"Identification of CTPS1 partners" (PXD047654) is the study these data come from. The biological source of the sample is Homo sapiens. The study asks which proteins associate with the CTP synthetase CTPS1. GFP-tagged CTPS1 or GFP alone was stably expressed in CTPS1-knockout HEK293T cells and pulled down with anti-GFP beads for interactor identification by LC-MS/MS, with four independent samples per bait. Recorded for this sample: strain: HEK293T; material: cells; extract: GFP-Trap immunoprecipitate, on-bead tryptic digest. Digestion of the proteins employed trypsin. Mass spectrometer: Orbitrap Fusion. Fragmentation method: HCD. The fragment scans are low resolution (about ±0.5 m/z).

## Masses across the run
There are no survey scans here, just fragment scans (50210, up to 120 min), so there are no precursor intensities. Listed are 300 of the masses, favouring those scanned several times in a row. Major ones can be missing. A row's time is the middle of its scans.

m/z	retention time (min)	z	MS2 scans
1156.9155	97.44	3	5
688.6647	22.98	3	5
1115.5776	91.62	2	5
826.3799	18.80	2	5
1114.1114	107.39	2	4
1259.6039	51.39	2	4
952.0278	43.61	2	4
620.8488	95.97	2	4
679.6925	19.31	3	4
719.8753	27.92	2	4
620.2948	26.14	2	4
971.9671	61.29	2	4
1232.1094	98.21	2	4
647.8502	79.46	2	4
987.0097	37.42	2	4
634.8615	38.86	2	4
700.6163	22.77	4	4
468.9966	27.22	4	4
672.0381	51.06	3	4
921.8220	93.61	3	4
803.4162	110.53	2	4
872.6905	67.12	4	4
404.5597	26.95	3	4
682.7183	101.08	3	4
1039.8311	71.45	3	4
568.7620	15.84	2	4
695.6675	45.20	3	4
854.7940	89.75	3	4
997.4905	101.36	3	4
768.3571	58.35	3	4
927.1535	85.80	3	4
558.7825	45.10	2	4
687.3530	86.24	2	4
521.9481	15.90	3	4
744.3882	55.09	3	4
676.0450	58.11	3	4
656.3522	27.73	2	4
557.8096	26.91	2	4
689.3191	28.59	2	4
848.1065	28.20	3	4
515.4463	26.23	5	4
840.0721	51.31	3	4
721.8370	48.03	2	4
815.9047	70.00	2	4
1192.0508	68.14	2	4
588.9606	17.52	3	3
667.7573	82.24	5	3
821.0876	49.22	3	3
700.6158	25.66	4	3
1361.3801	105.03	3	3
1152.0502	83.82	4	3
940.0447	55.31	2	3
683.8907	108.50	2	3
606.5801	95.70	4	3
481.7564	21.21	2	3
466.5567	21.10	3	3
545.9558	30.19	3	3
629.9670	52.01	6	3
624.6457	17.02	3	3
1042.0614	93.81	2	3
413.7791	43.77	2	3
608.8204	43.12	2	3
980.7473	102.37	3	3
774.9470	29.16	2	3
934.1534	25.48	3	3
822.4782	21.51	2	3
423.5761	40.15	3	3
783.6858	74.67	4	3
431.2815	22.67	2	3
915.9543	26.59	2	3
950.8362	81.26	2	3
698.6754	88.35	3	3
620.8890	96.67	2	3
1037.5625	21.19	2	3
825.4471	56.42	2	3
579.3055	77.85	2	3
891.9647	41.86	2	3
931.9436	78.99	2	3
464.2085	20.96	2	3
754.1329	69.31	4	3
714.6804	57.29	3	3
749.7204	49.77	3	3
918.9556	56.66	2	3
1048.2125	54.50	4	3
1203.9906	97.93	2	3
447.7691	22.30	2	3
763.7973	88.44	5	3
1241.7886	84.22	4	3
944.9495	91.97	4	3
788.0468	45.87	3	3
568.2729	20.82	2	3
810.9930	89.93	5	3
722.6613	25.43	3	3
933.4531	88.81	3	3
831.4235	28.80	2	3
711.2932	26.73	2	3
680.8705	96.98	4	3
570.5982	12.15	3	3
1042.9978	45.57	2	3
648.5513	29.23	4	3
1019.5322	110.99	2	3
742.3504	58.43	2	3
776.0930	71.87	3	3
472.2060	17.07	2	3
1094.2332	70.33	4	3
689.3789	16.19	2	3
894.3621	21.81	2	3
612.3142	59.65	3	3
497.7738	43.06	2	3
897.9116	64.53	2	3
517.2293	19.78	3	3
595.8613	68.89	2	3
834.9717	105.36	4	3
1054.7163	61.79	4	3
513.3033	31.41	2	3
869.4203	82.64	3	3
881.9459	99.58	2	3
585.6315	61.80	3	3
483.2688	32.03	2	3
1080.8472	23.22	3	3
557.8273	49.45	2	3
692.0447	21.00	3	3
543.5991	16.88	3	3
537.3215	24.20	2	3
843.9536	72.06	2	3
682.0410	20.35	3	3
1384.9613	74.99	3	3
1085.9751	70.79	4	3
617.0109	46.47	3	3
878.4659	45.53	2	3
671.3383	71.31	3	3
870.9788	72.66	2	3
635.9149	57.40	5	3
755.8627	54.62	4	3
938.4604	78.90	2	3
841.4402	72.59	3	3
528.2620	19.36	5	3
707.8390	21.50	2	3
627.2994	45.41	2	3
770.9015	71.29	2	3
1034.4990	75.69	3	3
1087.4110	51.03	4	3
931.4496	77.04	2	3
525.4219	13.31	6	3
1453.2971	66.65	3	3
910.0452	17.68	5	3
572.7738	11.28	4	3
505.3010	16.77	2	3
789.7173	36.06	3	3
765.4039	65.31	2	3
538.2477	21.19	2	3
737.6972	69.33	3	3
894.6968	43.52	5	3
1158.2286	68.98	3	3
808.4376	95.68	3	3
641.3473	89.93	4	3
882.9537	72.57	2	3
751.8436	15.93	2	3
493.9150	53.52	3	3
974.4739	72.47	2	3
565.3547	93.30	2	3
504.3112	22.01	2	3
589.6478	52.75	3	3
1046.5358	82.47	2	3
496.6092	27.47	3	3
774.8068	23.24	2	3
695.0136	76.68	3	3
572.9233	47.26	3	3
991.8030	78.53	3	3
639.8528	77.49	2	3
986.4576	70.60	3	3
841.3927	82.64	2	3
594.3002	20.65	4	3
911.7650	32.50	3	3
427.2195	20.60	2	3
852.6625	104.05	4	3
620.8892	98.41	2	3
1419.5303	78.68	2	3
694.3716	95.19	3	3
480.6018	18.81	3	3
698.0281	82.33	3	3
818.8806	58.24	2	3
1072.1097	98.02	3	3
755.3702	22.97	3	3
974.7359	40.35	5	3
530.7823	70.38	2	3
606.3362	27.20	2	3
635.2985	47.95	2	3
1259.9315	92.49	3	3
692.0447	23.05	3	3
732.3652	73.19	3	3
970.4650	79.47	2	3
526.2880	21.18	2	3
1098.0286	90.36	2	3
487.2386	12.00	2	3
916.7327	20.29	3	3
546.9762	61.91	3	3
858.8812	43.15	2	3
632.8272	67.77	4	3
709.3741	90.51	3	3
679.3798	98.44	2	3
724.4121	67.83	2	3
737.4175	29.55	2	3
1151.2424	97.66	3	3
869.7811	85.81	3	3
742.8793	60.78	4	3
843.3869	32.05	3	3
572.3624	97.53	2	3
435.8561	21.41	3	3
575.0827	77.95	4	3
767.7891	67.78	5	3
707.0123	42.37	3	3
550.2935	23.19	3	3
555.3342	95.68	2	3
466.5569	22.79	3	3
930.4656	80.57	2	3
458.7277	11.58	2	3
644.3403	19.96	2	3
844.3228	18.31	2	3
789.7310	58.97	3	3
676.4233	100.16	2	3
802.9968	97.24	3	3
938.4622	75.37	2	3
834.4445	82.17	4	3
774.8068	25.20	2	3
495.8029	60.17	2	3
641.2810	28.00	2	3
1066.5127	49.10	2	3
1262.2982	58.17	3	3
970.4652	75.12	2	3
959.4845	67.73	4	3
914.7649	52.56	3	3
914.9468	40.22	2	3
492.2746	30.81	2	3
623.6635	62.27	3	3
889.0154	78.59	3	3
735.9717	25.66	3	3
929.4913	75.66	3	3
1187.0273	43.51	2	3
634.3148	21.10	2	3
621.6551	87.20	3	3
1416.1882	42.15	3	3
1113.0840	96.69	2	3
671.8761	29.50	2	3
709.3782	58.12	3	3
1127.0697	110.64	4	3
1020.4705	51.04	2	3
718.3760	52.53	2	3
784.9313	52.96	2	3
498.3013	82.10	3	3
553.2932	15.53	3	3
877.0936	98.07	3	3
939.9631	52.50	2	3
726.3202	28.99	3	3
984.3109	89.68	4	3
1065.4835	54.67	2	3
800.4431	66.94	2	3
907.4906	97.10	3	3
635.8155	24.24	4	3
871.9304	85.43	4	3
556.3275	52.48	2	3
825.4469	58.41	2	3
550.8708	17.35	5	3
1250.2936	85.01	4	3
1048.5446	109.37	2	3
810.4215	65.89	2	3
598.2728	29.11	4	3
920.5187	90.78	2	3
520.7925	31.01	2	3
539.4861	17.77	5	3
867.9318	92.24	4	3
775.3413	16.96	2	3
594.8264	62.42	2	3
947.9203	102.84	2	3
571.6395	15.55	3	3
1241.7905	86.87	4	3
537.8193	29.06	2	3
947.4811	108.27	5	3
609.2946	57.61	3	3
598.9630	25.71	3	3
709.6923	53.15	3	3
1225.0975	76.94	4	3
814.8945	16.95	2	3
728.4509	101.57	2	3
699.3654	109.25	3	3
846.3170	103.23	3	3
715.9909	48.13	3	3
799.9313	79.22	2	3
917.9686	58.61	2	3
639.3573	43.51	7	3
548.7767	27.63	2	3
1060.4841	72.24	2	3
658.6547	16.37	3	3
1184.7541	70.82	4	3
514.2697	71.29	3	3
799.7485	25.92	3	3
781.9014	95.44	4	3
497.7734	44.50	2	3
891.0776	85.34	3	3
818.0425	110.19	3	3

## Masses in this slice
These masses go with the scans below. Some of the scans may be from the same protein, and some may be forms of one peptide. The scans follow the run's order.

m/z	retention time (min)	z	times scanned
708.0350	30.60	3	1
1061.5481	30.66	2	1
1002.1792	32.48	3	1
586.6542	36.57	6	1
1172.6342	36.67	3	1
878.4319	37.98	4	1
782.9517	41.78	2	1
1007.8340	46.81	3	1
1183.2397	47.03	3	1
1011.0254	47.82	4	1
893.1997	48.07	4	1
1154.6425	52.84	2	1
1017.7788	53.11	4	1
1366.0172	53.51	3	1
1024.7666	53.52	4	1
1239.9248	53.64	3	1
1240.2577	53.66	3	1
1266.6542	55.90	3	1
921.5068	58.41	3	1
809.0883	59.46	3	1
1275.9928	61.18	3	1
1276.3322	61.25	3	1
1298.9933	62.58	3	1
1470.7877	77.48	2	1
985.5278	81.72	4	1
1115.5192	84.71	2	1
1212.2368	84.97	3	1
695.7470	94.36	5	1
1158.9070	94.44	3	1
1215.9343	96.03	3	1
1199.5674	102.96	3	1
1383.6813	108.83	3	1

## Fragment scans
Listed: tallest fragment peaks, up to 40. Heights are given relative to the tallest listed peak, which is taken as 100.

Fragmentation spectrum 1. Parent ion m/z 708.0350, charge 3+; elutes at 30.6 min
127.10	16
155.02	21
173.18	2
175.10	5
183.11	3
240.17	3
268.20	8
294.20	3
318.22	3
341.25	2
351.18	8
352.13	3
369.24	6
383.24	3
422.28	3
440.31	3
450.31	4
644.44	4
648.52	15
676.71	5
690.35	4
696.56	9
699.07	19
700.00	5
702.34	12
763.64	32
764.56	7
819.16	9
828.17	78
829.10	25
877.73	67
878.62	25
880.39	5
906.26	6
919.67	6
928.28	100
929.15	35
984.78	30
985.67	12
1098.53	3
Matches:
- GPLTVEETPRVQGETQPQR (prob. 90%)
Protein: Mediator of DNA damage checkpoint protein 1 (MDC1, Q14676)
Peak identities:
- 928.28: y16^2
- 828.17: y14^2
- 877.73: y15^2
- 763.64: y13^2
- 984.78: y17^2
- 155.02: b2
- 699.07: y12^2
- 127.10: a2
- 648.52: y11^2
- 702.34: precursor-18^3
- 819.16: y14-18^2
- 351.18: b4-18
- 268.20: b3
- 369.24: b4
- 175.10: y1
- 450.31: b5-18
- 440.31: a5
- 383.24: y3-17
- 240.17: a3
- 352.13: b4-18 M+1
- 341.25: a4

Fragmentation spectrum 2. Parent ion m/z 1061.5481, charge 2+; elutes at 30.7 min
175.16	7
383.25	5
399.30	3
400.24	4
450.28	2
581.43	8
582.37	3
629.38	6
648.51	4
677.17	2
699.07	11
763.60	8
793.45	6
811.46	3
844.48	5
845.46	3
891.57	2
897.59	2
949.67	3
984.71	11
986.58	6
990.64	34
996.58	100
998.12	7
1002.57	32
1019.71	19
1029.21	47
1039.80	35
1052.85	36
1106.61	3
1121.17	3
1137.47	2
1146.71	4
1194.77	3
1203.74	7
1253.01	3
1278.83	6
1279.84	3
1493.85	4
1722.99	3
Same neutral mass as scan 1, in a different charge state and at about the same time. Recurring here: that scan's y1, y11^2, y12^2, y13^2 and y17^2.
Matches:
- GPLTVEETPRVQGETQPQR (prob. 90%)
Protein: Mediator of DNA damage checkpoint protein 1 (MDC1, Q14676)
Peak identities:
- 1052.85: precursor-18^2
- 699.07: y12^2
- 984.71: y17^2
- 763.60: y13^2
- 581.43: b11-18^2
- 175.16: y1
- 629.38: y5
- 1278.83: y11-17
- 383.25: y3-17
- 648.51: y11^2
- 1493.85: b14
- 400.24: y3
- 1279.84: y11-17 M+1
- 1722.99: b16
- 450.28: b5-18

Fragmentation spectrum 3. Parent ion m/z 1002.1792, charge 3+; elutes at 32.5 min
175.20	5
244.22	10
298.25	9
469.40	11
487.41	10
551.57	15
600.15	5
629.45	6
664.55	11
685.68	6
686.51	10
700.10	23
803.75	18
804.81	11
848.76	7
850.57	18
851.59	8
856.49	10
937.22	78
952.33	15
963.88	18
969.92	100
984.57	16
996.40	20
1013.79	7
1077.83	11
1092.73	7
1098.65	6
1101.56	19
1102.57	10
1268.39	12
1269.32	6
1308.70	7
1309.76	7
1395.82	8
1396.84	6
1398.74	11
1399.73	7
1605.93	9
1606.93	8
Matches:
- KTRQDGSQEAPEAPLSSELEPFHPKPK at M+1 (prob. 99%)
Protein: Mediator of DNA damage checkpoint protein 1 (MDC1, Q14676)
Peak identities:
- 700.10: b13^2
- 1101.56: b10
- 850.57: y7
- 803.75: y14^2
- 551.57: b10^2
- 952.33: y17^2
- 1268.39: b23^2
- 1398.74: b13
- 469.40: y4
- 664.55: b12^2
- 1077.83: b20^2
- 686.51: b6
- 244.22: y2
- 1102.57: b10 M+1
- 1605.93: y14
- 1606.93: y14 M+1
- 1395.82: y12
- 851.59: y7 M+1
- 1092.73: y9
- 848.76: b16^2
- 1399.73: b13 M+1
- 1308.70: y11
- 629.45: b5
- 1396.84: y12 M+1
- 600.15: b11^2

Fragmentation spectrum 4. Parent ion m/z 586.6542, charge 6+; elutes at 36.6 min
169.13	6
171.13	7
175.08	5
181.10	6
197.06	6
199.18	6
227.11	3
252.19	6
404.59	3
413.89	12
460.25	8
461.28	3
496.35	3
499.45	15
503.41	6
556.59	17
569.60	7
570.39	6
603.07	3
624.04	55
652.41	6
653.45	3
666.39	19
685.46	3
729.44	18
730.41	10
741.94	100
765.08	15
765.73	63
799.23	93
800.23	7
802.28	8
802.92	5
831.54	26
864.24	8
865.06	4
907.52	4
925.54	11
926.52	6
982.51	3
Matches:
- SSVKTPEPVVPTAPELRPSTSTDRPVTPKPTSR (prob. 90%)
Protein: Mediator of DNA damage checkpoint protein 1 (MDC1, Q14676)
Peak identities:
- 799.23: y22^3
- 831.54: y23^3
- 666.39: y18^3
- 729.44: b7
- 765.08: y21^3
- 413.89: b8^2
- 925.54: b9
- 730.41: b7 M+1
- 460.25: y4
- 503.41: b5
- 252.19: b5^2
- 926.52: b9 M+1
- 907.52: b9-18
- 982.51: y9
- 685.46: y6
- 461.28: y4 M+1

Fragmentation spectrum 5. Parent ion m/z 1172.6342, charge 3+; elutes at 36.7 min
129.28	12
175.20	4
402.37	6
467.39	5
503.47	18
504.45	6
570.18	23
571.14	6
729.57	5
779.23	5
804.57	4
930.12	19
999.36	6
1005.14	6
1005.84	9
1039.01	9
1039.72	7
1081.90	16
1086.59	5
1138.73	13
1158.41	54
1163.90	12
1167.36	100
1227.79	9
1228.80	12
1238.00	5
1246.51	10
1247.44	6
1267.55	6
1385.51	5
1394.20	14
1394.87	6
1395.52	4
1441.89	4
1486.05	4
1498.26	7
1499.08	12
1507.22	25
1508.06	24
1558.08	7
Matches:
- SSVKTPEPVVPTAPELRPSTSTDRPVTPKPTSR at M+1 (prob. 90%)
Protein: Mediator of DNA damage checkpoint protein 1 (MDC1, Q14676)
Peak identities:
- 1507.22: y28^2
- 570.18: y10^2
- 503.47: b5
- 1394.20: y26^2
- 1138.73: y10
- 1246.51: y23^2
- 1039.01: y29^3
- 402.37: b4
- 504.45: b5 M+1
- 1005.14: y28^3
- 1267.55: b24^2
- 729.57: b7
- 1441.89: y13

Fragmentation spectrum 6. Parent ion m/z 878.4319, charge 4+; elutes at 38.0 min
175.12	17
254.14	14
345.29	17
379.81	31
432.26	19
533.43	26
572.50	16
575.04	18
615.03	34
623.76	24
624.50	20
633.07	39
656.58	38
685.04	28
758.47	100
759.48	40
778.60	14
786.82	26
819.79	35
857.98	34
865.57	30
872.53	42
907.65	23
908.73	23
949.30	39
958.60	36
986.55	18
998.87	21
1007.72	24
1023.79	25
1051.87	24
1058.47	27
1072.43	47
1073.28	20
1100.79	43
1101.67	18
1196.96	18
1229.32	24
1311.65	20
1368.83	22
Matches:
- RPRS(ph)PGSNSKVPEIEVTVEGPNNNNPQTSAVR (prob. 60%)
- RPRSPGSNS(ph)KVPEIEVTVEGPNNNNPQTSAVR (prob. 20%)
- RPRSPGS(ph)NSKVPEIEVTVEGPNNNNPQTSAVR (prob. 15%)
The peaks do not settle the modification site.
Protein: General transcription factor II-I (GTF2I, P78347)
Peak identities (best match):
- 758.47: y7
- 1072.43: b19^2
- 1100.79: b20^2 or y10
- 872.53: y8
- 759.48: y7 M+1
- 949.30: b17-18^2
- 656.58: y12^2
- 857.98: b15^2
- 379.81: y7^2
- 685.04: y13^2
- 533.43: y5
- 1051.87: b20-98^2
- 623.76: b12-98^2 or b11^2
- 1007.72: b18^2
- 907.65: b16^2
- 1368.83: y13
- 998.87: b18-18^2
- 1311.65: y12
- 432.26: y4
- 575.04: b11-98^2
- 986.55: y9
- 345.29: y3
- 175.12: y1
- 254.14: b2

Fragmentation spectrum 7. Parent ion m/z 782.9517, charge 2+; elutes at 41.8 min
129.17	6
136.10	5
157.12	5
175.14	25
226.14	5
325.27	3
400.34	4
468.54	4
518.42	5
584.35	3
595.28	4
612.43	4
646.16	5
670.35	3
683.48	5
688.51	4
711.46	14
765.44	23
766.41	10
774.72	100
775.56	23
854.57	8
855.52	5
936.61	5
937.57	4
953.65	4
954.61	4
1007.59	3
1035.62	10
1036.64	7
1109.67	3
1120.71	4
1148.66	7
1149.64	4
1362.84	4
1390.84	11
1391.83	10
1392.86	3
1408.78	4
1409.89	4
Matches:
- RGAGNGVVPAGVILER (prob. 99%)
Protein: Mediator of DNA damage checkpoint protein 1 (MDC1, Q14676)
Peak identities:
- 175.14: y1
- 711.46: b8
- 1390.84: b15
- 1035.62: b12
- 854.57: y8
- 1036.64: b12 M+1
- 1148.66: b13
- 129.17: a1
- 157.12: y1-18
- 683.48: a8
- 855.52: y8 M+1
- 1362.84: a15
- 1408.78: y15
- 1149.64: b13 M+1
- 953.65: y9
- 400.34: y3-17
- 1409.89: y15 M+1
- 1120.71: a13
- 595.28: b7-17
- 1007.59: a12
- 1109.67: y11
- 325.27: b4-17
- 584.35: a7

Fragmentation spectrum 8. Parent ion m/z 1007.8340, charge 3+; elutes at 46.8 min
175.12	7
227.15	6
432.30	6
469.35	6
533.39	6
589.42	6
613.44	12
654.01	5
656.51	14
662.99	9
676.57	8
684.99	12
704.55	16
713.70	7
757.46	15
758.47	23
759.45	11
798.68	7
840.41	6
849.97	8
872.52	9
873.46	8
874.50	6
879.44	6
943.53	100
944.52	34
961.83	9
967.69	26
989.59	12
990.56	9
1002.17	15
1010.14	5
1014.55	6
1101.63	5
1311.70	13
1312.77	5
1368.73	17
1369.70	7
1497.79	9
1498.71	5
Matches:
- SPGSNSKVPEIEVTVEGPNNNNPQTSAVR (prob. 90%)
Protein: General transcription factor II-I (GTF2I, P78347)
Peak identities:
- 758.47: y7
- 1368.73: y13
- 704.55: b14-18^2
- 757.46: b8
- 1002.17: precursor-18^3
- 656.51: y12^2
- 1311.70: y12
- 613.44: b12^2
- 684.99: y13^2
- 759.45: y7 M+1
- 1497.79: y14
- 662.99: b13^2
- 872.52: y8
- 961.83: b19^2
- 1369.70: y13 M+1
- 175.12: y1
- 713.70: b14^2
- 533.39: y5
- 432.30: y4
- 840.41: y16-18^2
- 1498.71: y14 M+1
- 1312.77: y12 M+1

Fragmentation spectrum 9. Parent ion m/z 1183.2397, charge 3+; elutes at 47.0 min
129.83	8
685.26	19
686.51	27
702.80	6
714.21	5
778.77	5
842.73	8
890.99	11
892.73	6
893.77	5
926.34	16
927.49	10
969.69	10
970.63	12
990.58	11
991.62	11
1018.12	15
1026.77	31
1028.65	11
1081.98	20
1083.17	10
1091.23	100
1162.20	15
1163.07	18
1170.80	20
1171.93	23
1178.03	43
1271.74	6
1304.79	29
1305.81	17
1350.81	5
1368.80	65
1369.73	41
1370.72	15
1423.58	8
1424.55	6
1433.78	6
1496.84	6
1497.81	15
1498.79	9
Matches:
- GTKGPGITGTKGDPTGAGPEASLEPGADSVSM(ox)QAFSR (prob. 90%)
Protein: RNA-binding protein 10 (RBM10, P98175)
Peak identities:
- 1368.80: y13
- 1369.73: y13 M+1
- 1026.77: y20^2
- 1170.80: b13
- 685.26: b15^2 or y13^2
- 926.34: b21^2
- 1497.81: y14
- 970.63: a11
- 1028.65: y9
- 969.69: b22^2
- 1498.79: y14 M+1
- 1496.84: b17
- 1271.74: y12
- 778.77: b26^3

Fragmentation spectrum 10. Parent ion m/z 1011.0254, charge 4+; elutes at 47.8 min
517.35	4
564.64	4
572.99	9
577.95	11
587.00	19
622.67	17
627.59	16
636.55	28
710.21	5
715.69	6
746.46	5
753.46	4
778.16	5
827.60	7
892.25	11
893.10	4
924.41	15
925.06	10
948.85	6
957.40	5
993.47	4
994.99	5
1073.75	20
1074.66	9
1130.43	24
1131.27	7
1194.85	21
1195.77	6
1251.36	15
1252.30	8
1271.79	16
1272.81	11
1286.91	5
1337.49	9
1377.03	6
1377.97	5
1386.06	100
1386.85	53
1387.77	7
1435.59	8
Matches:
- SRSSVKTPETVVPTALELQPSTSTDRPVTSEPTSQATR (prob. 90%)
Protein: Mediator of DNA damage checkpoint protein 1 (MDC1, Q14676)
Peak identities:
- 1386.06: y26^2
- 636.55: b12^2
- 1130.43: y21^2
- 1194.85: y22^2
- 1073.75: y20^2 or b10
- 587.00: b11^2
- 1271.79: b12
- 924.41: y26^3
- 1251.36: y23^2
- 1272.81: b12 M+1
- 892.25: b17^2 or y25^3
- 1337.49: y25^2
- 1435.59: y27^2
- 948.85: b18^2
- 1286.91: y24^2
- 746.46: b7
- 957.40: y27^3
- 517.35: b5

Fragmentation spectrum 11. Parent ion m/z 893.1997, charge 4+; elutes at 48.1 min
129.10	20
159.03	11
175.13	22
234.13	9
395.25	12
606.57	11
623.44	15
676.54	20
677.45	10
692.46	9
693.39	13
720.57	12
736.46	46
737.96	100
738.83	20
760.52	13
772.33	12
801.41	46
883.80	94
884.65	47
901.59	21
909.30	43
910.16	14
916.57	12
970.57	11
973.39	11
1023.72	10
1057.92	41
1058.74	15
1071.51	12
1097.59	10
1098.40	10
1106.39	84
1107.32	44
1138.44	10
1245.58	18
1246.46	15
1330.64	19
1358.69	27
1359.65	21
Matches:
- VSRGDQESPDACLPPTVPEAPAPPQKPLNSQSQK at M+1 (prob. 90%)
Protein: Mediator of DNA damage checkpoint protein 1 (MDC1, Q14676)
Peak identities:
- 737.96: y21^3
- 1106.39: y21^2
- 909.30: y17^2
- 1057.92: y20^2
- 1358.69: b13
- 1359.65: b13 M+1
- 901.59: y8
- 129.10: y1-18
- 676.54: y12^2
- 1330.64: a13
- 1245.58: b12
- 623.44: b12^2
- 1246.46: b12 M+1
- 760.52: y14^2
- 1071.51: b10
- 772.33: b7
- 916.57: b18-18^2 or b27-18^3
- 606.57: y17^3

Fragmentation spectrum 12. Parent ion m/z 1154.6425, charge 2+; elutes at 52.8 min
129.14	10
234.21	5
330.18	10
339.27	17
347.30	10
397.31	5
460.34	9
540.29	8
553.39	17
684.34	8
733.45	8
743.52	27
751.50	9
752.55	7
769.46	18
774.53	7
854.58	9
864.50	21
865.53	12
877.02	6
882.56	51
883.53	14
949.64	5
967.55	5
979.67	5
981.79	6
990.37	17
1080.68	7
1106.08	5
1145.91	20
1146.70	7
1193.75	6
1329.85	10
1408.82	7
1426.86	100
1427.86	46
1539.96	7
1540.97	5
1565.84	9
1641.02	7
Matches:
- NSQPIKTLPPATSTEPSVILSK (prob. 90%)
Protein: Protein LYRIC (MTDH, Q86UE4)
Peak identities:
- 1426.86: y14
- 882.56: b8
- 1427.86: y14 M+1
- 743.52: y7
- 864.50: b8-18
- 1145.91: precursor-18^2
- 769.46: b7
- 990.37: y19^2
- 883.53: b8 M+1
- 1329.85: y13
- 347.30: y3
- 129.14: y1-18
- 330.18: b3
- 1565.84: b15
- 854.58: a8 or y8-18
- 460.34: y4
- 751.50: b7-18
- 540.29: b5
- 1539.96: y15
- 774.53: b15-18^2
- 1641.02: y16
- 234.21: y2
- 1540.97: y15 M+1
- 979.67: b9

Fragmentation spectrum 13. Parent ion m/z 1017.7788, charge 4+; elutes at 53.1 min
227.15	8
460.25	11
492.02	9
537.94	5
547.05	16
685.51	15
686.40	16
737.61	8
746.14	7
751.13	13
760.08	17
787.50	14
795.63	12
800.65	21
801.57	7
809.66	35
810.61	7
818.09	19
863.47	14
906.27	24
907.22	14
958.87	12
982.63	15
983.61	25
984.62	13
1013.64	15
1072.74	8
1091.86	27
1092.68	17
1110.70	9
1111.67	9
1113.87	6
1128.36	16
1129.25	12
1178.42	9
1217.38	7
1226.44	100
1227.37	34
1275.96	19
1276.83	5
Matches:
- SRTNMSSVKTPETVVPTAPELQISTSTDQPVTPKPTSR (prob. 90%)
Protein: Mediator of DNA damage checkpoint protein 1 (MDC1, Q14676)
Peak identities:
- 1226.44: y23^2
- 809.66: b15^2
- 1091.86: y20^2
- 983.61: b19-18^2
- 818.09: y23^3
- 1275.96: y24^2 or y36^3
- 760.08: b14^2
- 547.05: b10^2
- 1013.64: precursor-18^4
- 982.63: y9
- 685.51: y6
- 863.47: b8
- 460.25: y4
- 492.02: y9^2
- 1110.70: y10
- 227.15: b2-17
- 1217.38: y23-18^2
- 1113.87: b21^2
- 537.94: b10-18^2

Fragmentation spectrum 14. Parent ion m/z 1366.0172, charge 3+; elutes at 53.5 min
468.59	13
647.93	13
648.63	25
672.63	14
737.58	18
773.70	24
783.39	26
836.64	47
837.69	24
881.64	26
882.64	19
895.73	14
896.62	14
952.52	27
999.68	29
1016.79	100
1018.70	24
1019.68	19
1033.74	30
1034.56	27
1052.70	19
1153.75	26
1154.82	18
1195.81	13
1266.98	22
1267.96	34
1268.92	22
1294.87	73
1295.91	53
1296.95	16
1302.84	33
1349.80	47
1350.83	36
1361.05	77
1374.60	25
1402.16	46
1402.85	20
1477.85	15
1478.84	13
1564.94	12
Matches:
- NRSSVKTPEPVVPTAPELQPSTSTDQPVTSEPTYQATR (prob. 90%)
Protein: Mediator of DNA damage checkpoint protein 1 (MDC1, Q14676)
Peak identities:
- 1294.87: b12
- 1295.91: b12 M+1
- 836.64: y7
- 1349.80: y12
- 1402.16: y26^2
- 1350.83: y12 M+1
- 1302.84: y24^2
- 1033.74: y19^2
- 999.68: b9
- 952.52: b18^2
- 1153.75: y10
- 1374.60: b26^2
- 773.70: b7 or b15-18^2
- 837.69: y7 M+1
- 1052.70: y9
- 1154.82: y10 M+1
- 1477.85: y13
- 672.63: b6
- 895.73: b17^2
- 1195.81: b11
- 1478.84: y13 M+1
- 647.93: b12^2

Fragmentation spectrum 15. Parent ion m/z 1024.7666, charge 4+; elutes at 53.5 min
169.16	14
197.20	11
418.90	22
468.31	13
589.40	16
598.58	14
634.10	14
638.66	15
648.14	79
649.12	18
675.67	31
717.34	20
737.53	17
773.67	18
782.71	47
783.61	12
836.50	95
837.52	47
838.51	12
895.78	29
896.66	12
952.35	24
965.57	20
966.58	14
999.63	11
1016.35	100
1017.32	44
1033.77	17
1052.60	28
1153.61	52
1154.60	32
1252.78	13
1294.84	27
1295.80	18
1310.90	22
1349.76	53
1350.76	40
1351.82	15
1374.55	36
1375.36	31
Same neutral mass as scan 14, at another charge and at about the same time. The peaks in common include that scan's b17^2, b18^2, b26^2, y7, y9, y10, y12 and y19^2.
Matches:
- NRSSVKTPEPVVPTAPELQPSTSTDQPVTSEPTYQATR (prob. 90%)
Protein: Mediator of DNA damage checkpoint protein 1 (MDC1, Q14676)
Peak identities:
- 1016.35: b19^2
- 836.50: y7
- 648.14: b12^2
- 1349.76: y12
- 1153.61: y10
- 782.71: b15^2
- 837.52: y7 M+1
- 1350.76: y12 M+1
- 1374.55: b26^2
- 1154.60: y10 M+1
- 675.67: y12^2
- 895.78: b17^2
- 1052.60: y9
- 1294.84: b12
- 952.35: b18^2
- 418.90: y7^2
- 965.57: y8
- 773.67: b15-18^2 or b7
- 1295.80: b12 M+1
- 1033.77: y19^2
- 966.58: y8 M+1
- 598.58: b11^2
- 1252.78: y11 or b24^2
- 999.63: b9

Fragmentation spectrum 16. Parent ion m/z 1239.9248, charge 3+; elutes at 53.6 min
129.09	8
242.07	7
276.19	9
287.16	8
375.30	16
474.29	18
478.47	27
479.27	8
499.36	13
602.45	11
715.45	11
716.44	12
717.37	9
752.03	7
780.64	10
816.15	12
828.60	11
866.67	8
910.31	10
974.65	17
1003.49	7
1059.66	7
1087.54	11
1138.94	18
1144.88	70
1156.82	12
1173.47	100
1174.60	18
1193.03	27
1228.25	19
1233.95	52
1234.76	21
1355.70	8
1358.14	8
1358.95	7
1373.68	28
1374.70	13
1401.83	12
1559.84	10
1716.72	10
Matches:
- AAGSPSSSDQDEKLPGQDESTAGTSEQNDILKVVEK (prob. 90%)
Protein: Protein PRRC2C (PRRC2C, Q9Y520)
Peak identities:
- 1173.47: y22^2
- 1144.88: y32^3
- 1233.95: precursor-18^3
- 1373.68: b14
- 1138.94: y32-18^3 or y32-17^3
- 474.29: y4
- 974.65: y18^2
- 375.30: y3
- 1374.70: b14 M+1
- 816.15: y15^2
- 1401.83: y12
- 828.60: y7
- 602.45: y5
- 715.45: y6
- 910.31: y17^2
- 1559.84: y14
- 780.64: y14^2
- 1716.72: y32^2
- 276.19: y2
- 129.09: y1-18
- 287.16: b4
- 866.67: y16^2
- 1355.70: b14-18
- 1358.14: y25^2
- 1003.49: b11
- 752.03: y13^2

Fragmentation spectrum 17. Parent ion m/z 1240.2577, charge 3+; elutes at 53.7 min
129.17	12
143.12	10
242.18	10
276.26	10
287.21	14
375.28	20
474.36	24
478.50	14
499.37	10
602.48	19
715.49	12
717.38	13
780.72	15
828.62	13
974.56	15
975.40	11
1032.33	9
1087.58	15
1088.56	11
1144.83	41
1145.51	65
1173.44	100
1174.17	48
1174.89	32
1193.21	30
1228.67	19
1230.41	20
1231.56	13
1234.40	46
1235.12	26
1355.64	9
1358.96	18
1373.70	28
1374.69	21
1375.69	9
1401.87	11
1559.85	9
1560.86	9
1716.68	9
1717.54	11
Matches:
- AAGSPSSSDQDEKLPGQDESTAGTSEQNDILKVVEK at M+1 (prob. 85%)
- anything else (prob. 15%)
Protein: Protein PRRC2C (PRRC2C, Q9Y520)
Peak identities:
- 1173.44: y22^2
- 1234.40: precursor-18^3
- 1144.83: y32^3
- 1373.70: b14
- 474.36: y4
- 1374.69: b14 M+1
- 375.28: y3
- 602.48: y5
- 780.72: y14^2
- 974.56: y18^2
- 287.21: b4
- 828.62: y7
- 715.49: y6
- 129.17: y1-18
- 1401.87: y12
- 276.26: y2
- 143.12: b2
- 1355.64: b14-18
- 1560.86: y14 M+1
- 1716.68: y32^2
- 1559.85: y14
- 1032.33: y19^2

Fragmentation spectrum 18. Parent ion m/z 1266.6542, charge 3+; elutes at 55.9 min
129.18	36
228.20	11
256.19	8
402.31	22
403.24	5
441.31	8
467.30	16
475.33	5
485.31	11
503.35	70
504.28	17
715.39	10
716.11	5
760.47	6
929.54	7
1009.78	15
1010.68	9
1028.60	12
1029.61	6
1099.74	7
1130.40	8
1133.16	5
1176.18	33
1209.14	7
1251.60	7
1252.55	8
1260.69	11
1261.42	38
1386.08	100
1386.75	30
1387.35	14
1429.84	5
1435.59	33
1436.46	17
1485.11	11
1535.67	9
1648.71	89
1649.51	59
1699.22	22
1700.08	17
Relative to scan 10, this peptide measures about 243.13 Da lighter. Shared peaks include that scan's y21^2, y23^2, y26^2 and y27^2. Shifted by that mass: that scan's b7 to 503.35 (b5 here), b12 to 1028.60 (b10 here).
Matches:
- SSVKTPETVVPTALELQPSTSTDRPVTSEPTSQATR (prob. 90%)
Protein: Mediator of DNA damage checkpoint protein 1 (MDC1, Q14676)
Peak identities:
- 1386.08: y26^2
- 1648.71: y31^2
- 503.35: b5
- 1435.59: y27^2
- 402.31: b4
- 1699.22: y32^2
- 504.28: b5 M+1
- 1009.78: y19^2
- 1028.60: b10
- 1485.11: y28^2
- 485.31: b5-18
- 1260.69: precursor-18^3
- 715.39: y13^2
- 1535.67: y29^2
- 256.19: b3-18
- 1130.40: y21^2
- 929.54: b9
- 1251.60: y23^2
- 760.47: y7
- 1029.61: b10 M+1
- 1133.16: y32^3
- 475.33: y4
- 1429.84: y13
- 403.24: b4 M+1

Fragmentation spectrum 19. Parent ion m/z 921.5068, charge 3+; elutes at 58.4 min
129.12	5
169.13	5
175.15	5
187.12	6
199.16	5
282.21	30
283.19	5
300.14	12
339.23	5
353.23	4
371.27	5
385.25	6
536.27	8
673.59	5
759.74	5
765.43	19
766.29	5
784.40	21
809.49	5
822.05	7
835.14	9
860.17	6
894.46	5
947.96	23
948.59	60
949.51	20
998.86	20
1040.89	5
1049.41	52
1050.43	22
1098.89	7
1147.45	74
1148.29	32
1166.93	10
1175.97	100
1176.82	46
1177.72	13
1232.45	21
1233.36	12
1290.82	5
Matches:
- VSLLGPVTTPEHQLLKTPSSSSLSQR (prob. 99%)
Protein: Rac GTPase-activating protein 1 (RACGAP1, Q9H0H5)
Peak identities:
- 1175.97: y22^2
- 1147.45: y21^2
- 948.59: y9
- 1049.41: y10 or y19^2
- 282.21: b3-18
- 1232.45: y23^2
- 784.40: y22^3 or b15-18^2
- 998.86: y18^2
- 949.51: y9 M+1
- 765.43: y21^3
- 300.14: b3
- 1166.93: y22-18^2 or y22-17^2
- 835.14: y15^2
- 1098.89: y20^2
- 822.05: y23^3
- 385.25: a4
- 187.12: b2
- 339.23: y6^2
- 1290.82: y12
- 169.13: b2-18
- 175.15: y1

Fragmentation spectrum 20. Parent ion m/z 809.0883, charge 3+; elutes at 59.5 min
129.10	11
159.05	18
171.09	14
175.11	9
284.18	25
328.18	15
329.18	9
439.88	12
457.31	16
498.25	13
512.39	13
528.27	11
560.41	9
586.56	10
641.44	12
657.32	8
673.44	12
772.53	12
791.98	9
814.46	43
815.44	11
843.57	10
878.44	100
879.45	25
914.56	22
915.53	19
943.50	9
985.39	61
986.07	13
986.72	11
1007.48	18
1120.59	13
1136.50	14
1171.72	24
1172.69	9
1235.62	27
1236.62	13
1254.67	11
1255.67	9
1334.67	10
Matches:
- KSQLPAEGDAGAEWAAAVLKQER (prob. 90%)
Protein: Mediator of DNA damage checkpoint protein 1 (MDC1, Q14676)
Peak identities:
- 985.39: y19^2
- 1171.72: y10
- 914.56: y8
- 159.05: immonium W
- 457.31: b4
- 673.44: y5
- 772.53: y6
- 1254.67: b13
- 586.56: y10^2
- 843.57: y7
- 175.11: y1
- 1255.67: b13 M+1
- 560.41: y4
- 791.98: b16^2
- 1172.69: y10 M+1
- 657.32: y19^3

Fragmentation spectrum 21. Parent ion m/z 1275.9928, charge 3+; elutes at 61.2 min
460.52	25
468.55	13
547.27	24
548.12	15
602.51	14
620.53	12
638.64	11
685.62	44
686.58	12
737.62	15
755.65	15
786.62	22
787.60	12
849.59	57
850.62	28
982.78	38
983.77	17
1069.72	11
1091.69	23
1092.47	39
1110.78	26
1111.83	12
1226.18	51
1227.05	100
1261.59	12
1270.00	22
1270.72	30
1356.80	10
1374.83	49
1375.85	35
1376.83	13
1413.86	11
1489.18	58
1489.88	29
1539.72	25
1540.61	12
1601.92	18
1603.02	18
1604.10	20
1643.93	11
Matches:
- TNMSSVKTPETVVPTAPELQISTSTDQPVTPKPTSR at M+1 (prob. 90%)
Protein: Mediator of DNA damage checkpoint protein 1 (MDC1, Q14676)
Peak identities:
- 1489.18: y28^2
- 849.59: b8
- 1226.18: y23^2
- 1374.83: b13
- 685.62: y6
- 982.78: y9
- 850.62: b8 M+1
- 1110.78: y10
- 1539.72: y29^2
- 460.52: y4
- 1091.69: y20^2
- 1270.00: precursor-18^3
- 786.62: y7
- 1601.92: y15
- 1603.02: y15 M+1
- 983.77: y9 M+1
- 602.51: b6-18
- 686.58: y6 M+1
- 620.53: b6
- 787.60: y7 M+1
- 1111.83: y10 M+1
- 638.64: b12^2
- 1643.93: b16
- 1413.86: y13
- 1069.72: y30^3
- 1356.80: b13-18

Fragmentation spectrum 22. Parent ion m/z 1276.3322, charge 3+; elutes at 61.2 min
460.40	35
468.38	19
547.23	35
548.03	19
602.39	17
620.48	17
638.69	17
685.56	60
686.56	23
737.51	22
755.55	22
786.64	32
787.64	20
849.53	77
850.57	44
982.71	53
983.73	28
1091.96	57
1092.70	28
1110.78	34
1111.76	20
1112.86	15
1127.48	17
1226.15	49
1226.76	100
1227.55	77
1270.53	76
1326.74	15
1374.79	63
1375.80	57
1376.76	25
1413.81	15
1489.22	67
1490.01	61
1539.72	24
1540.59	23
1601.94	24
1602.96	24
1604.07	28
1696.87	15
Matches:
- TNMSSVKTPETVVPTAPELQ(deam)ISTSTDQPVTPKPTSR at M+1 (prob. 85%)
- TNMSSVKTPETVVPTAPELQISTSTDQPVTPKPTSR at M+2 (prob. 5%)
A deamidated peptide is hard to tell from a heavier isotope of the unmodified one.
Protein: Mediator of DNA damage checkpoint protein 1 (MDC1, Q14676)
Peak identities (best match):
- 1226.76: y23^2
- 849.53: b8
- 1489.22: y28^2
- 1374.79: b13
- 685.56: y6
- 1375.80: b13 M+1
- 1091.96: y20^2
- 982.71: y9
- 850.57: b8 M+1
- 460.40: y4
- 1110.78: y10
- 786.64: y7
- 983.73: y9 M+1
- 1604.07: y30^2
- 1539.72: y29^2
- 1602.96: y15 M+1
- 1601.94: y15
- 686.56: y6 M+1
- 1111.76: y10 M+1
- 787.64: y7 M+1
- 620.48: b6
- 638.69: b12^2
- 1127.48: y21^2
- 602.39: b6-18
- 1326.74: y12
- 1413.81: y13
- 1696.87: y32^2

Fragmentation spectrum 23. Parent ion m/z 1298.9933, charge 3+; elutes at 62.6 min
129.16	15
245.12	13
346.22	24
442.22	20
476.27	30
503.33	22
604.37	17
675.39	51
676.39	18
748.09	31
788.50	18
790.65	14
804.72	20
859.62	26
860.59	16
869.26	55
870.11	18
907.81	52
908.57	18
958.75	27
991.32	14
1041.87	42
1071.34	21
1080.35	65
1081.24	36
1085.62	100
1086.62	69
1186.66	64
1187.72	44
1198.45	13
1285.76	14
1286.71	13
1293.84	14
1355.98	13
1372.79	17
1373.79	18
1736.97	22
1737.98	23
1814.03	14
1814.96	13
Matches:
- SSVKTPKPVEPAASDLEPFTPTDQSVTPEAIAQGGQSK (prob. 90%)
Protein: Mediator of DNA damage checkpoint protein 1 (MDC1, Q14676)
Peak identities:
- 1085.62: y11
- 1086.62: y11 M+1
- 1080.35: y21^2
- 1186.66: y12
- 869.26: b17^2
- 907.81: y18^2
- 675.39: y7
- 1187.72: y12 M+1
- 1041.87: b20^2
- 748.09: b15^2
- 476.27: y5
- 859.62: y9
- 1737.98: b17 M+1
- 1736.97: b17
- 503.33: b5
- 804.72: b16^2
- 676.39: y7 M+1
- 788.50: y8
- 1372.79: y14
- 604.37: y6
- 860.59: y9 M+1
- 129.16: y1-18
- 1285.76: y13
- 1814.03: y18
- 991.32: b19^2
- 1814.96: y18 M+1
- 1198.45: b23^2
- 1286.71: y13 M+1

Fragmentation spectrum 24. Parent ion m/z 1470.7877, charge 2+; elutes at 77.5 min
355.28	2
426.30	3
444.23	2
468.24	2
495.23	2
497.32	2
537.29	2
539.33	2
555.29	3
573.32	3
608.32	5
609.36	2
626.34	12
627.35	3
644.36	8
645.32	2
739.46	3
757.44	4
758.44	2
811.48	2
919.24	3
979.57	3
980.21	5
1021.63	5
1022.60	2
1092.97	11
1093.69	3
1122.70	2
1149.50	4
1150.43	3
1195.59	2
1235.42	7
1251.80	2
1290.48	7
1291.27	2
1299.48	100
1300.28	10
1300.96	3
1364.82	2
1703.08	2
Matches:
- AAESLTAIPEPASPQLLETPIHASQIQK (prob. 90%)
Protein: Mediator of DNA damage checkpoint protein 1 (MDC1, Q14676)
Peak identities:
- 626.34: b7-18
- 1092.97: y20^2
- 644.36: b7
- 1235.42: y23^2
- 1021.63: y9
- 757.44: b8
- 739.46: b8-18
- 555.29: b6-18
- 573.32: b6
- 979.57: y18^2
- 444.23: a5
- 811.48: y7
- 1022.60: y9 M+1
- 1122.70: y10
- 645.32: b7 M+1
- 758.44: b8 M+1
- 1364.82: y12
- 1251.80: y11

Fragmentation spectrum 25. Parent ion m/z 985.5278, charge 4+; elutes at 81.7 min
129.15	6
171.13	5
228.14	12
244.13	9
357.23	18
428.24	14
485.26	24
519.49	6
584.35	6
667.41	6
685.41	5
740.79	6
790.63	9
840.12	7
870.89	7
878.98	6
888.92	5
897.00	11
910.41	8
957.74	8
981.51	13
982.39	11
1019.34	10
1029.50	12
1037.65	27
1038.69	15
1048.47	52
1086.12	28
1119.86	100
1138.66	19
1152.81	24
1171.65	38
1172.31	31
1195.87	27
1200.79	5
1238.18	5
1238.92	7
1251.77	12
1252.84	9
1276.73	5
Matches:
- (ac)-AGGEAGVTLGQPHLSRQDLTTLDVTKLTPLSHEVISR (prob. 90%)
Protein: Eukaryotic translation initiation factor 2 subunit 3 (EIF2S3, P41091) (or a close relative)
Peak identities:
- 1119.86: y20^2
- 1171.65: y32^3 or b23-18^2
- 1037.65: y9
- 485.26: b6
- 1138.66: y10
- 357.23: b4
- 1038.69: y9 M+1
- 428.24: b5
- 1251.77: y11
- 228.14: b3
- 897.00: b26^3
- 244.13: y2-18
- 1252.84: y11 M+1
- 790.63: y14^2
- 870.89: y23^3
- 584.35: b7
- 667.41: b8-18
- 519.49: y9^2
- 1238.18: y34^3
- 171.13: b2
- 685.41: b8

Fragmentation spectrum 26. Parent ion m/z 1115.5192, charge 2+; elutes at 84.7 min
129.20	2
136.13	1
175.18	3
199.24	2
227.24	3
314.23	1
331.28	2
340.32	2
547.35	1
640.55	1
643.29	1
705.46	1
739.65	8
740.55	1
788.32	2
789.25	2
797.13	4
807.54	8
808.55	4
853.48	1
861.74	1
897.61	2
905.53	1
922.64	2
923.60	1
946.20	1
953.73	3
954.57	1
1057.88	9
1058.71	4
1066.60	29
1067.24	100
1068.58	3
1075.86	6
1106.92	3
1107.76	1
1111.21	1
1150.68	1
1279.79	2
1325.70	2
Matches:
- LLLAEDS(ph)EEEVDFLSERR (prob. 95%)
Protein: Mediator of DNA damage checkpoint protein 1 (MDC1, Q14676)
Peak identities:
- 1066.60: precursor-98^2
- 739.65: y12-98^2
- 807.54: y6
- 808.55: y6 M+1
- 797.13: y13-98^2
- 953.73: y16-98^2
- 227.24: b2
- 175.18: y1
- 331.28: y2
- 199.24: a2
- 340.32: b3
- 1325.70: b12-98
- 853.48: b8-98
- 547.35: y4

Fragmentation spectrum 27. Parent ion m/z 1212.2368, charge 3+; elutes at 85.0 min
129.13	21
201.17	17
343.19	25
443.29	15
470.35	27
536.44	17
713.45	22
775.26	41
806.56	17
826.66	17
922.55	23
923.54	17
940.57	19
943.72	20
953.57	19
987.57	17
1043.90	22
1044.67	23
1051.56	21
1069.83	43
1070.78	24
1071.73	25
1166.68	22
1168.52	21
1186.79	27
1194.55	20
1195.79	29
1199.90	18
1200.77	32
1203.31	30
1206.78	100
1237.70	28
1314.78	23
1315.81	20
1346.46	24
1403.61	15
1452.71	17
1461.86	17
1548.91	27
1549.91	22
Matches:
- KGQEAGGFFEDASQYDENLSFQDMNLSRPLLK (prob. 99%)
Protein: Probable ATP-dependent RNA helicase DDX27 (DDX27, Q96GQ7)
Peak identities:
- 775.26: y13^2
- 1237.70: b12
- 1186.79: y10
- 470.35: y4
- 1548.91: y13
- 1071.73: y9
- 1314.78: y11
- 922.55: b9
- 713.45: y6
- 1166.68: b11
- 1549.91: y13 M+1
- 1043.90: b19^2
- 129.13: y1-18
- 1051.56: b10
- 1315.81: y11 M+1
- 940.57: y8
- 1199.90: y20^2
- 536.44: y9^2
- 1461.86: y12
- 923.54: b9 M+1
- 1452.71: b14
- 826.66: y7
- 987.57: b18^2
- 443.29: b4

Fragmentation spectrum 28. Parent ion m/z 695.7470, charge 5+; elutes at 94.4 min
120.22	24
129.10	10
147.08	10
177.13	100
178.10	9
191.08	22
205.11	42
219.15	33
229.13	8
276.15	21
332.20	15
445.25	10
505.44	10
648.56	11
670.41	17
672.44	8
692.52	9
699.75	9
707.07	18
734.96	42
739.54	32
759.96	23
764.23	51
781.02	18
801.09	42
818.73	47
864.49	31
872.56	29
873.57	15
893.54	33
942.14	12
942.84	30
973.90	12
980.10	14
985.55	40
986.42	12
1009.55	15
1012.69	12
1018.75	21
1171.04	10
Matches:
- GFAFVEFSHLQDATRWMEANQHSLNILGQK (prob. 99%)
Protein: RNA-binding protein 10 (RBM10, P98175)
Peak identities:
- 177.13: a2
- 818.73: y21^3
- 205.11: b2
- 985.55: y25^3
- 893.54: y23^3
- 864.49: y22^3
- 872.56: y8
- 120.22: immonium F
- 276.15: b3
- 781.02: y20^3
- 1009.55: y9
- 873.57: y8 M+1
- 332.20: y3
- 942.14: y24^3
- 1012.69: b17^2
- 129.10: y1-18
- 1171.04: y20^2
- 505.44: y9^2
- 445.25: y4
- 147.08: y1
- 692.52: precursor-18^5
- 699.75: y18^3
- 672.44: y6

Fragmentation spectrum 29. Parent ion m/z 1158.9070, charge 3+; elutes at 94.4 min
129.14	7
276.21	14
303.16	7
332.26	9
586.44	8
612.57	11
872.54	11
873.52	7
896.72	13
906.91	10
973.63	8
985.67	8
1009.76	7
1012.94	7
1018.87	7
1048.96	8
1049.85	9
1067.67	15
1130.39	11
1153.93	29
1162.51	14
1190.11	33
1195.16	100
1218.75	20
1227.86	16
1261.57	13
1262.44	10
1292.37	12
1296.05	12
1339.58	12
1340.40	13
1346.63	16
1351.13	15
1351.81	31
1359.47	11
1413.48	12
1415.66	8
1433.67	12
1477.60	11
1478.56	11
Same neutral mass as scan 28, in a different charge state and at about the same time. The peaks in common include that scan's b3, y3, y8 and y9.
Matches:
- GFAFVEFSHLQDATRWMEANQHSLNILGQK (prob. 90%)
Protein: RNA-binding protein 10 (RBM10, P98175)
Peak identities:
- 1067.67: b28^3 or y27^3
- 276.21: b3
- 1433.67: y13-18
- 1339.58: y23^2
- 1296.05: y22^2
- 872.54: y8
- 1477.60: y25^2
- 332.26: y3
- 1048.96: y18^2
- 129.14: y1-18
- 1009.76: y9
- 873.52: y8 M+1

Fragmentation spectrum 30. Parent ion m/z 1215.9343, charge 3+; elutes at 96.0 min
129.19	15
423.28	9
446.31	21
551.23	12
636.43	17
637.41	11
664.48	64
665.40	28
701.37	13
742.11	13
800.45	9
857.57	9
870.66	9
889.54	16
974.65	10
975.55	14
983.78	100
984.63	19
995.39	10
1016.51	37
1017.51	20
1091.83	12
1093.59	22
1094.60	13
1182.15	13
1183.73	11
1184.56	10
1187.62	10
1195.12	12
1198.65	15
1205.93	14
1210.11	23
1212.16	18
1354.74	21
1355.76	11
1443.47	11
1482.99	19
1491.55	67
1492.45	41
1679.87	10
Matches:
- KAGFFLPPDEYVVTDPEQEKNFGFSLQDALSR at M+1 (prob. 80%)
- KAGFFLPPDEYVVTDPEQ(deam)EKNFGFSLQDALSR (prob. 5%)
- anything else (prob. 15%)
A deamidated peptide is hard to tell from a heavier isotope of the unmodified one.
Protein: Mediator of DNA damage checkpoint protein 1 (MDC1, Q14676)
Peak identities (best match):
- 983.78: y17^2
- 1491.55: y26^2
- 664.48: b6
- 665.40: b6 M+1
- 1093.59: y10
- 1354.74: y12
- 446.31: y4
- 1482.99: y13 or y26-17^2
- 636.43: a6
- 889.54: y8
- 129.19: b3^2
- 742.11: y13^2
- 1094.60: y10 M+1
- 1091.83: y19^2
- 551.23: b5
- 1355.76: y12 M+1
- 1679.87: b15
- 974.65: y17-18^2
- 870.66: y15^2 or b23^3

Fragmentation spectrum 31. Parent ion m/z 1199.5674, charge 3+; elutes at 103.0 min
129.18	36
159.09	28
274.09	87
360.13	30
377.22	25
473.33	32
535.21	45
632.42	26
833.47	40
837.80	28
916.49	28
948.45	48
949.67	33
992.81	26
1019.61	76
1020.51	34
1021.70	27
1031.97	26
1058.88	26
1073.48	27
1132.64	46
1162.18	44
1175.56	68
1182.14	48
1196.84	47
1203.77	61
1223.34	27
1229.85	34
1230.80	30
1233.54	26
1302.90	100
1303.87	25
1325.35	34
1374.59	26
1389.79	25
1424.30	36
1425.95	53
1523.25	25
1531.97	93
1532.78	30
Matches:
- SADFNPDFVFTEKEGTYDGSWALADVMSQLKK (prob. 90%)
Protein: Probable ATP-dependent RNA helicase DDX27 (DDX27, Q96GQ7)
Peak identities:
- 1302.90: y23^2
- 1531.97: y27^2
- 274.09: b3
- 1019.61: y9
- 1203.77: y11
- 1425.95: y25^2
- 948.45: y8
- 1132.64: y10
- 535.21: b5
- 833.47: y7
- 129.18: y1-18
- 1325.35: b24^2
- 1020.51: y9 M+1
- 632.42: y17-18^3 or b6
- 1389.79: y12

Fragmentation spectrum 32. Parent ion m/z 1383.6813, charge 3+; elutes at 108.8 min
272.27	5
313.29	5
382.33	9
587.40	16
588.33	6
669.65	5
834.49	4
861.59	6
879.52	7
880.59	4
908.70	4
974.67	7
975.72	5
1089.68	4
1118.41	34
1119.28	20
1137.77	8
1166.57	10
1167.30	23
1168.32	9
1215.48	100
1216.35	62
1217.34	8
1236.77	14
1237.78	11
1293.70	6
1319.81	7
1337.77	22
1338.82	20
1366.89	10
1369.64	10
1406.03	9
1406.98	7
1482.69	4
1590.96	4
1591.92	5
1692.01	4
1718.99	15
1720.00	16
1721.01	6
Matches:
- RLLEGYEIYVTPGVQPPPPQMGEIISCCGGTYLPSMPR (prob. 90%)
Protein: Mediator of DNA damage checkpoint protein 1 (MDC1, Q14676)
Peak identities:
- 1118.41: b20^2
- 1337.77: b11
- 1338.82: b11 M+1
- 587.40: y5
- 1720.00: b15 M+1
- 1718.99: b15
- 1236.77: b10
- 1237.78: b10 M+1
- 1137.77: b9
- 1319.81: b11-18
- 974.67: b8
- 861.59: b7
- 588.33: y5 M+1
- 272.27: y2
- 975.72: b8 M+1
- 1591.92: b14 M+1
- 669.65: b11^2
- 1590.96: b14
- 908.70: b16^2

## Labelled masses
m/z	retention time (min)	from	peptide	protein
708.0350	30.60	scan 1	GPLTVEETPRVQGETQPQR	MDC1
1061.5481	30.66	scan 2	GPLTVEETPRVQGETQPQR	MDC1
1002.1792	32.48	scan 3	KTRQDGSQEAPEAPLSSELEPFHPKPK at M+1	MDC1
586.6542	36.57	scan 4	SSVKTPEPVVPTAPELRPSTSTDRPVTPKPTSR	MDC1
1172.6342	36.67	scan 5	SSVKTPEPVVPTAPELRPSTSTDRPVTPKPTSR at M+1	MDC1
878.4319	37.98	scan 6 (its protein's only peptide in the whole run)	RPRS(ph)PGSNSKVPEIEVTVEGPNNNNPQTSAVR (site uncertain)	GTF2I (rests on one peptide)
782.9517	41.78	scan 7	RGAGNGVVPAGVILER	MDC1
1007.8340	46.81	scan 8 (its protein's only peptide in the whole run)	SPGSNSKVPEIEVTVEGPNNNNPQTSAVR	GTF2I (rests on one peptide)
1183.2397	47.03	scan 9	GTKGPGITGTKGDPTGAGPEASLEPGADSVSM(ox)QAFSR	RBM10
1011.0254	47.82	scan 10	SRSSVKTPETVVPTALELQPSTSTDRPVTSEPTSQATR	MDC1
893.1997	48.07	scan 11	VSRGDQESPDACLPPTVPEAPAPPQKPLNSQSQK at M+1	MDC1
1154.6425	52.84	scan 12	NSQPIKTLPPATSTEPSVILSK	MTDH
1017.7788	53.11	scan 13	SRTNMSSVKTPETVVPTAPELQISTSTDQPVTPKPTSR	MDC1
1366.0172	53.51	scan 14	NRSSVKTPEPVVPTAPELQPSTSTDQPVTSEPTYQATR	MDC1
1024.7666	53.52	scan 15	NRSSVKTPEPVVPTAPELQPSTSTDQPVTSEPTYQATR	MDC1
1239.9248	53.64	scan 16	AAGSPSSSDQDEKLPGQDESTAGTSEQNDILKVVEK	PRRC2C
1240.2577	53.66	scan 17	AAGSPSSSDQDEKLPGQDESTAGTSEQNDILKVVEK at M+1	PRRC2C
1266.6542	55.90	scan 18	SSVKTPETVVPTALELQPSTSTDRPVTSEPTSQATR	MDC1
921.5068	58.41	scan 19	VSLLGPVTTPEHQLLKTPSSSSLSQR	RACGAP1
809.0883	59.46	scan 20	KSQLPAEGDAGAEWAAAVLKQER	MDC1
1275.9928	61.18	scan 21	TNMSSVKTPETVVPTAPELQISTSTDQPVTPKPTSR at M+1	MDC1
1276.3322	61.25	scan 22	TNMSSVKTPETVVPTAPELQ(deam)ISTSTDQPVTPKPTSR at M+1	MDC1
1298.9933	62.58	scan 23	SSVKTPKPVEPAASDLEPFTPTDQSVTPEAIAQGGQSK	MDC1
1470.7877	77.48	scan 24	AAESLTAIPEPASPQLLETPIHASQIQK	MDC1
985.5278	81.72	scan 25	(ac)-AGGEAGVTLGQPHLSRQDLTTLDVTKLTPLSHEVISR	EIF2S3 (or a close relative)
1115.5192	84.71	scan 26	LLLAEDS(ph)EEEVDFLSERR	MDC1
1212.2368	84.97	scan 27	KGQEAGGFFEDASQYDENLSFQDMNLSRPLLK	DDX27
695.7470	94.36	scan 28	GFAFVEFSHLQDATRWMEANQHSLNILGQK	RBM10
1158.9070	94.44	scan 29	GFAFVEFSHLQDATRWMEANQHSLNILGQK	RBM10
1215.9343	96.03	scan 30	KAGFFLPPDEYVVTDPEQEKNFGFSLQDALSR at M+1 (uncertain)	MDC1
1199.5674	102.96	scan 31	SADFNPDFVFTEKEGTYDGSWALADVMSQLKK	DDX27
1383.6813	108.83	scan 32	RLLEGYEIYVTPGVQPPPPQMGEIISCCGGTYLPSMPR	MDC1

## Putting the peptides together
- Scans 1, 2, 3, 4, 5, 7, 10, 11, 13, 14, 15, 18, 20, 21, 22, 23, 24, 26, 30 and 32: 16 peptides of Mediator of DNA damage checkpoint protein 1 (MDC1, Q14676). These scans cover residues 143-179, 276-291, 597-619, 1026-1059, 1080-1106, 1192-1229, 1233-1270, 1276-1308, 1312-1349, 1645-1682, 1763-1790, 1958-1989 and 1994-2031 of its 2089 residues.
- Scans 6 and 8: 2 peptides of General transcription factor II-I (GTF2I, P78347). These scans cover residues 671-702 of its 998 residues.
- Scans 9, 28 and 29: 2 peptides of RNA-binding protein 10 (RBM10, P98175). These scans cover residues 172-201 and 462-498 of its 930 residues.
- Scans 27 and 31: 2 peptides of Probable ATP-dependent RNA helicase DDX27 (DDX27, Q96GQ7). These scans cover residues 48-79 and 169-200 of its 765 residues.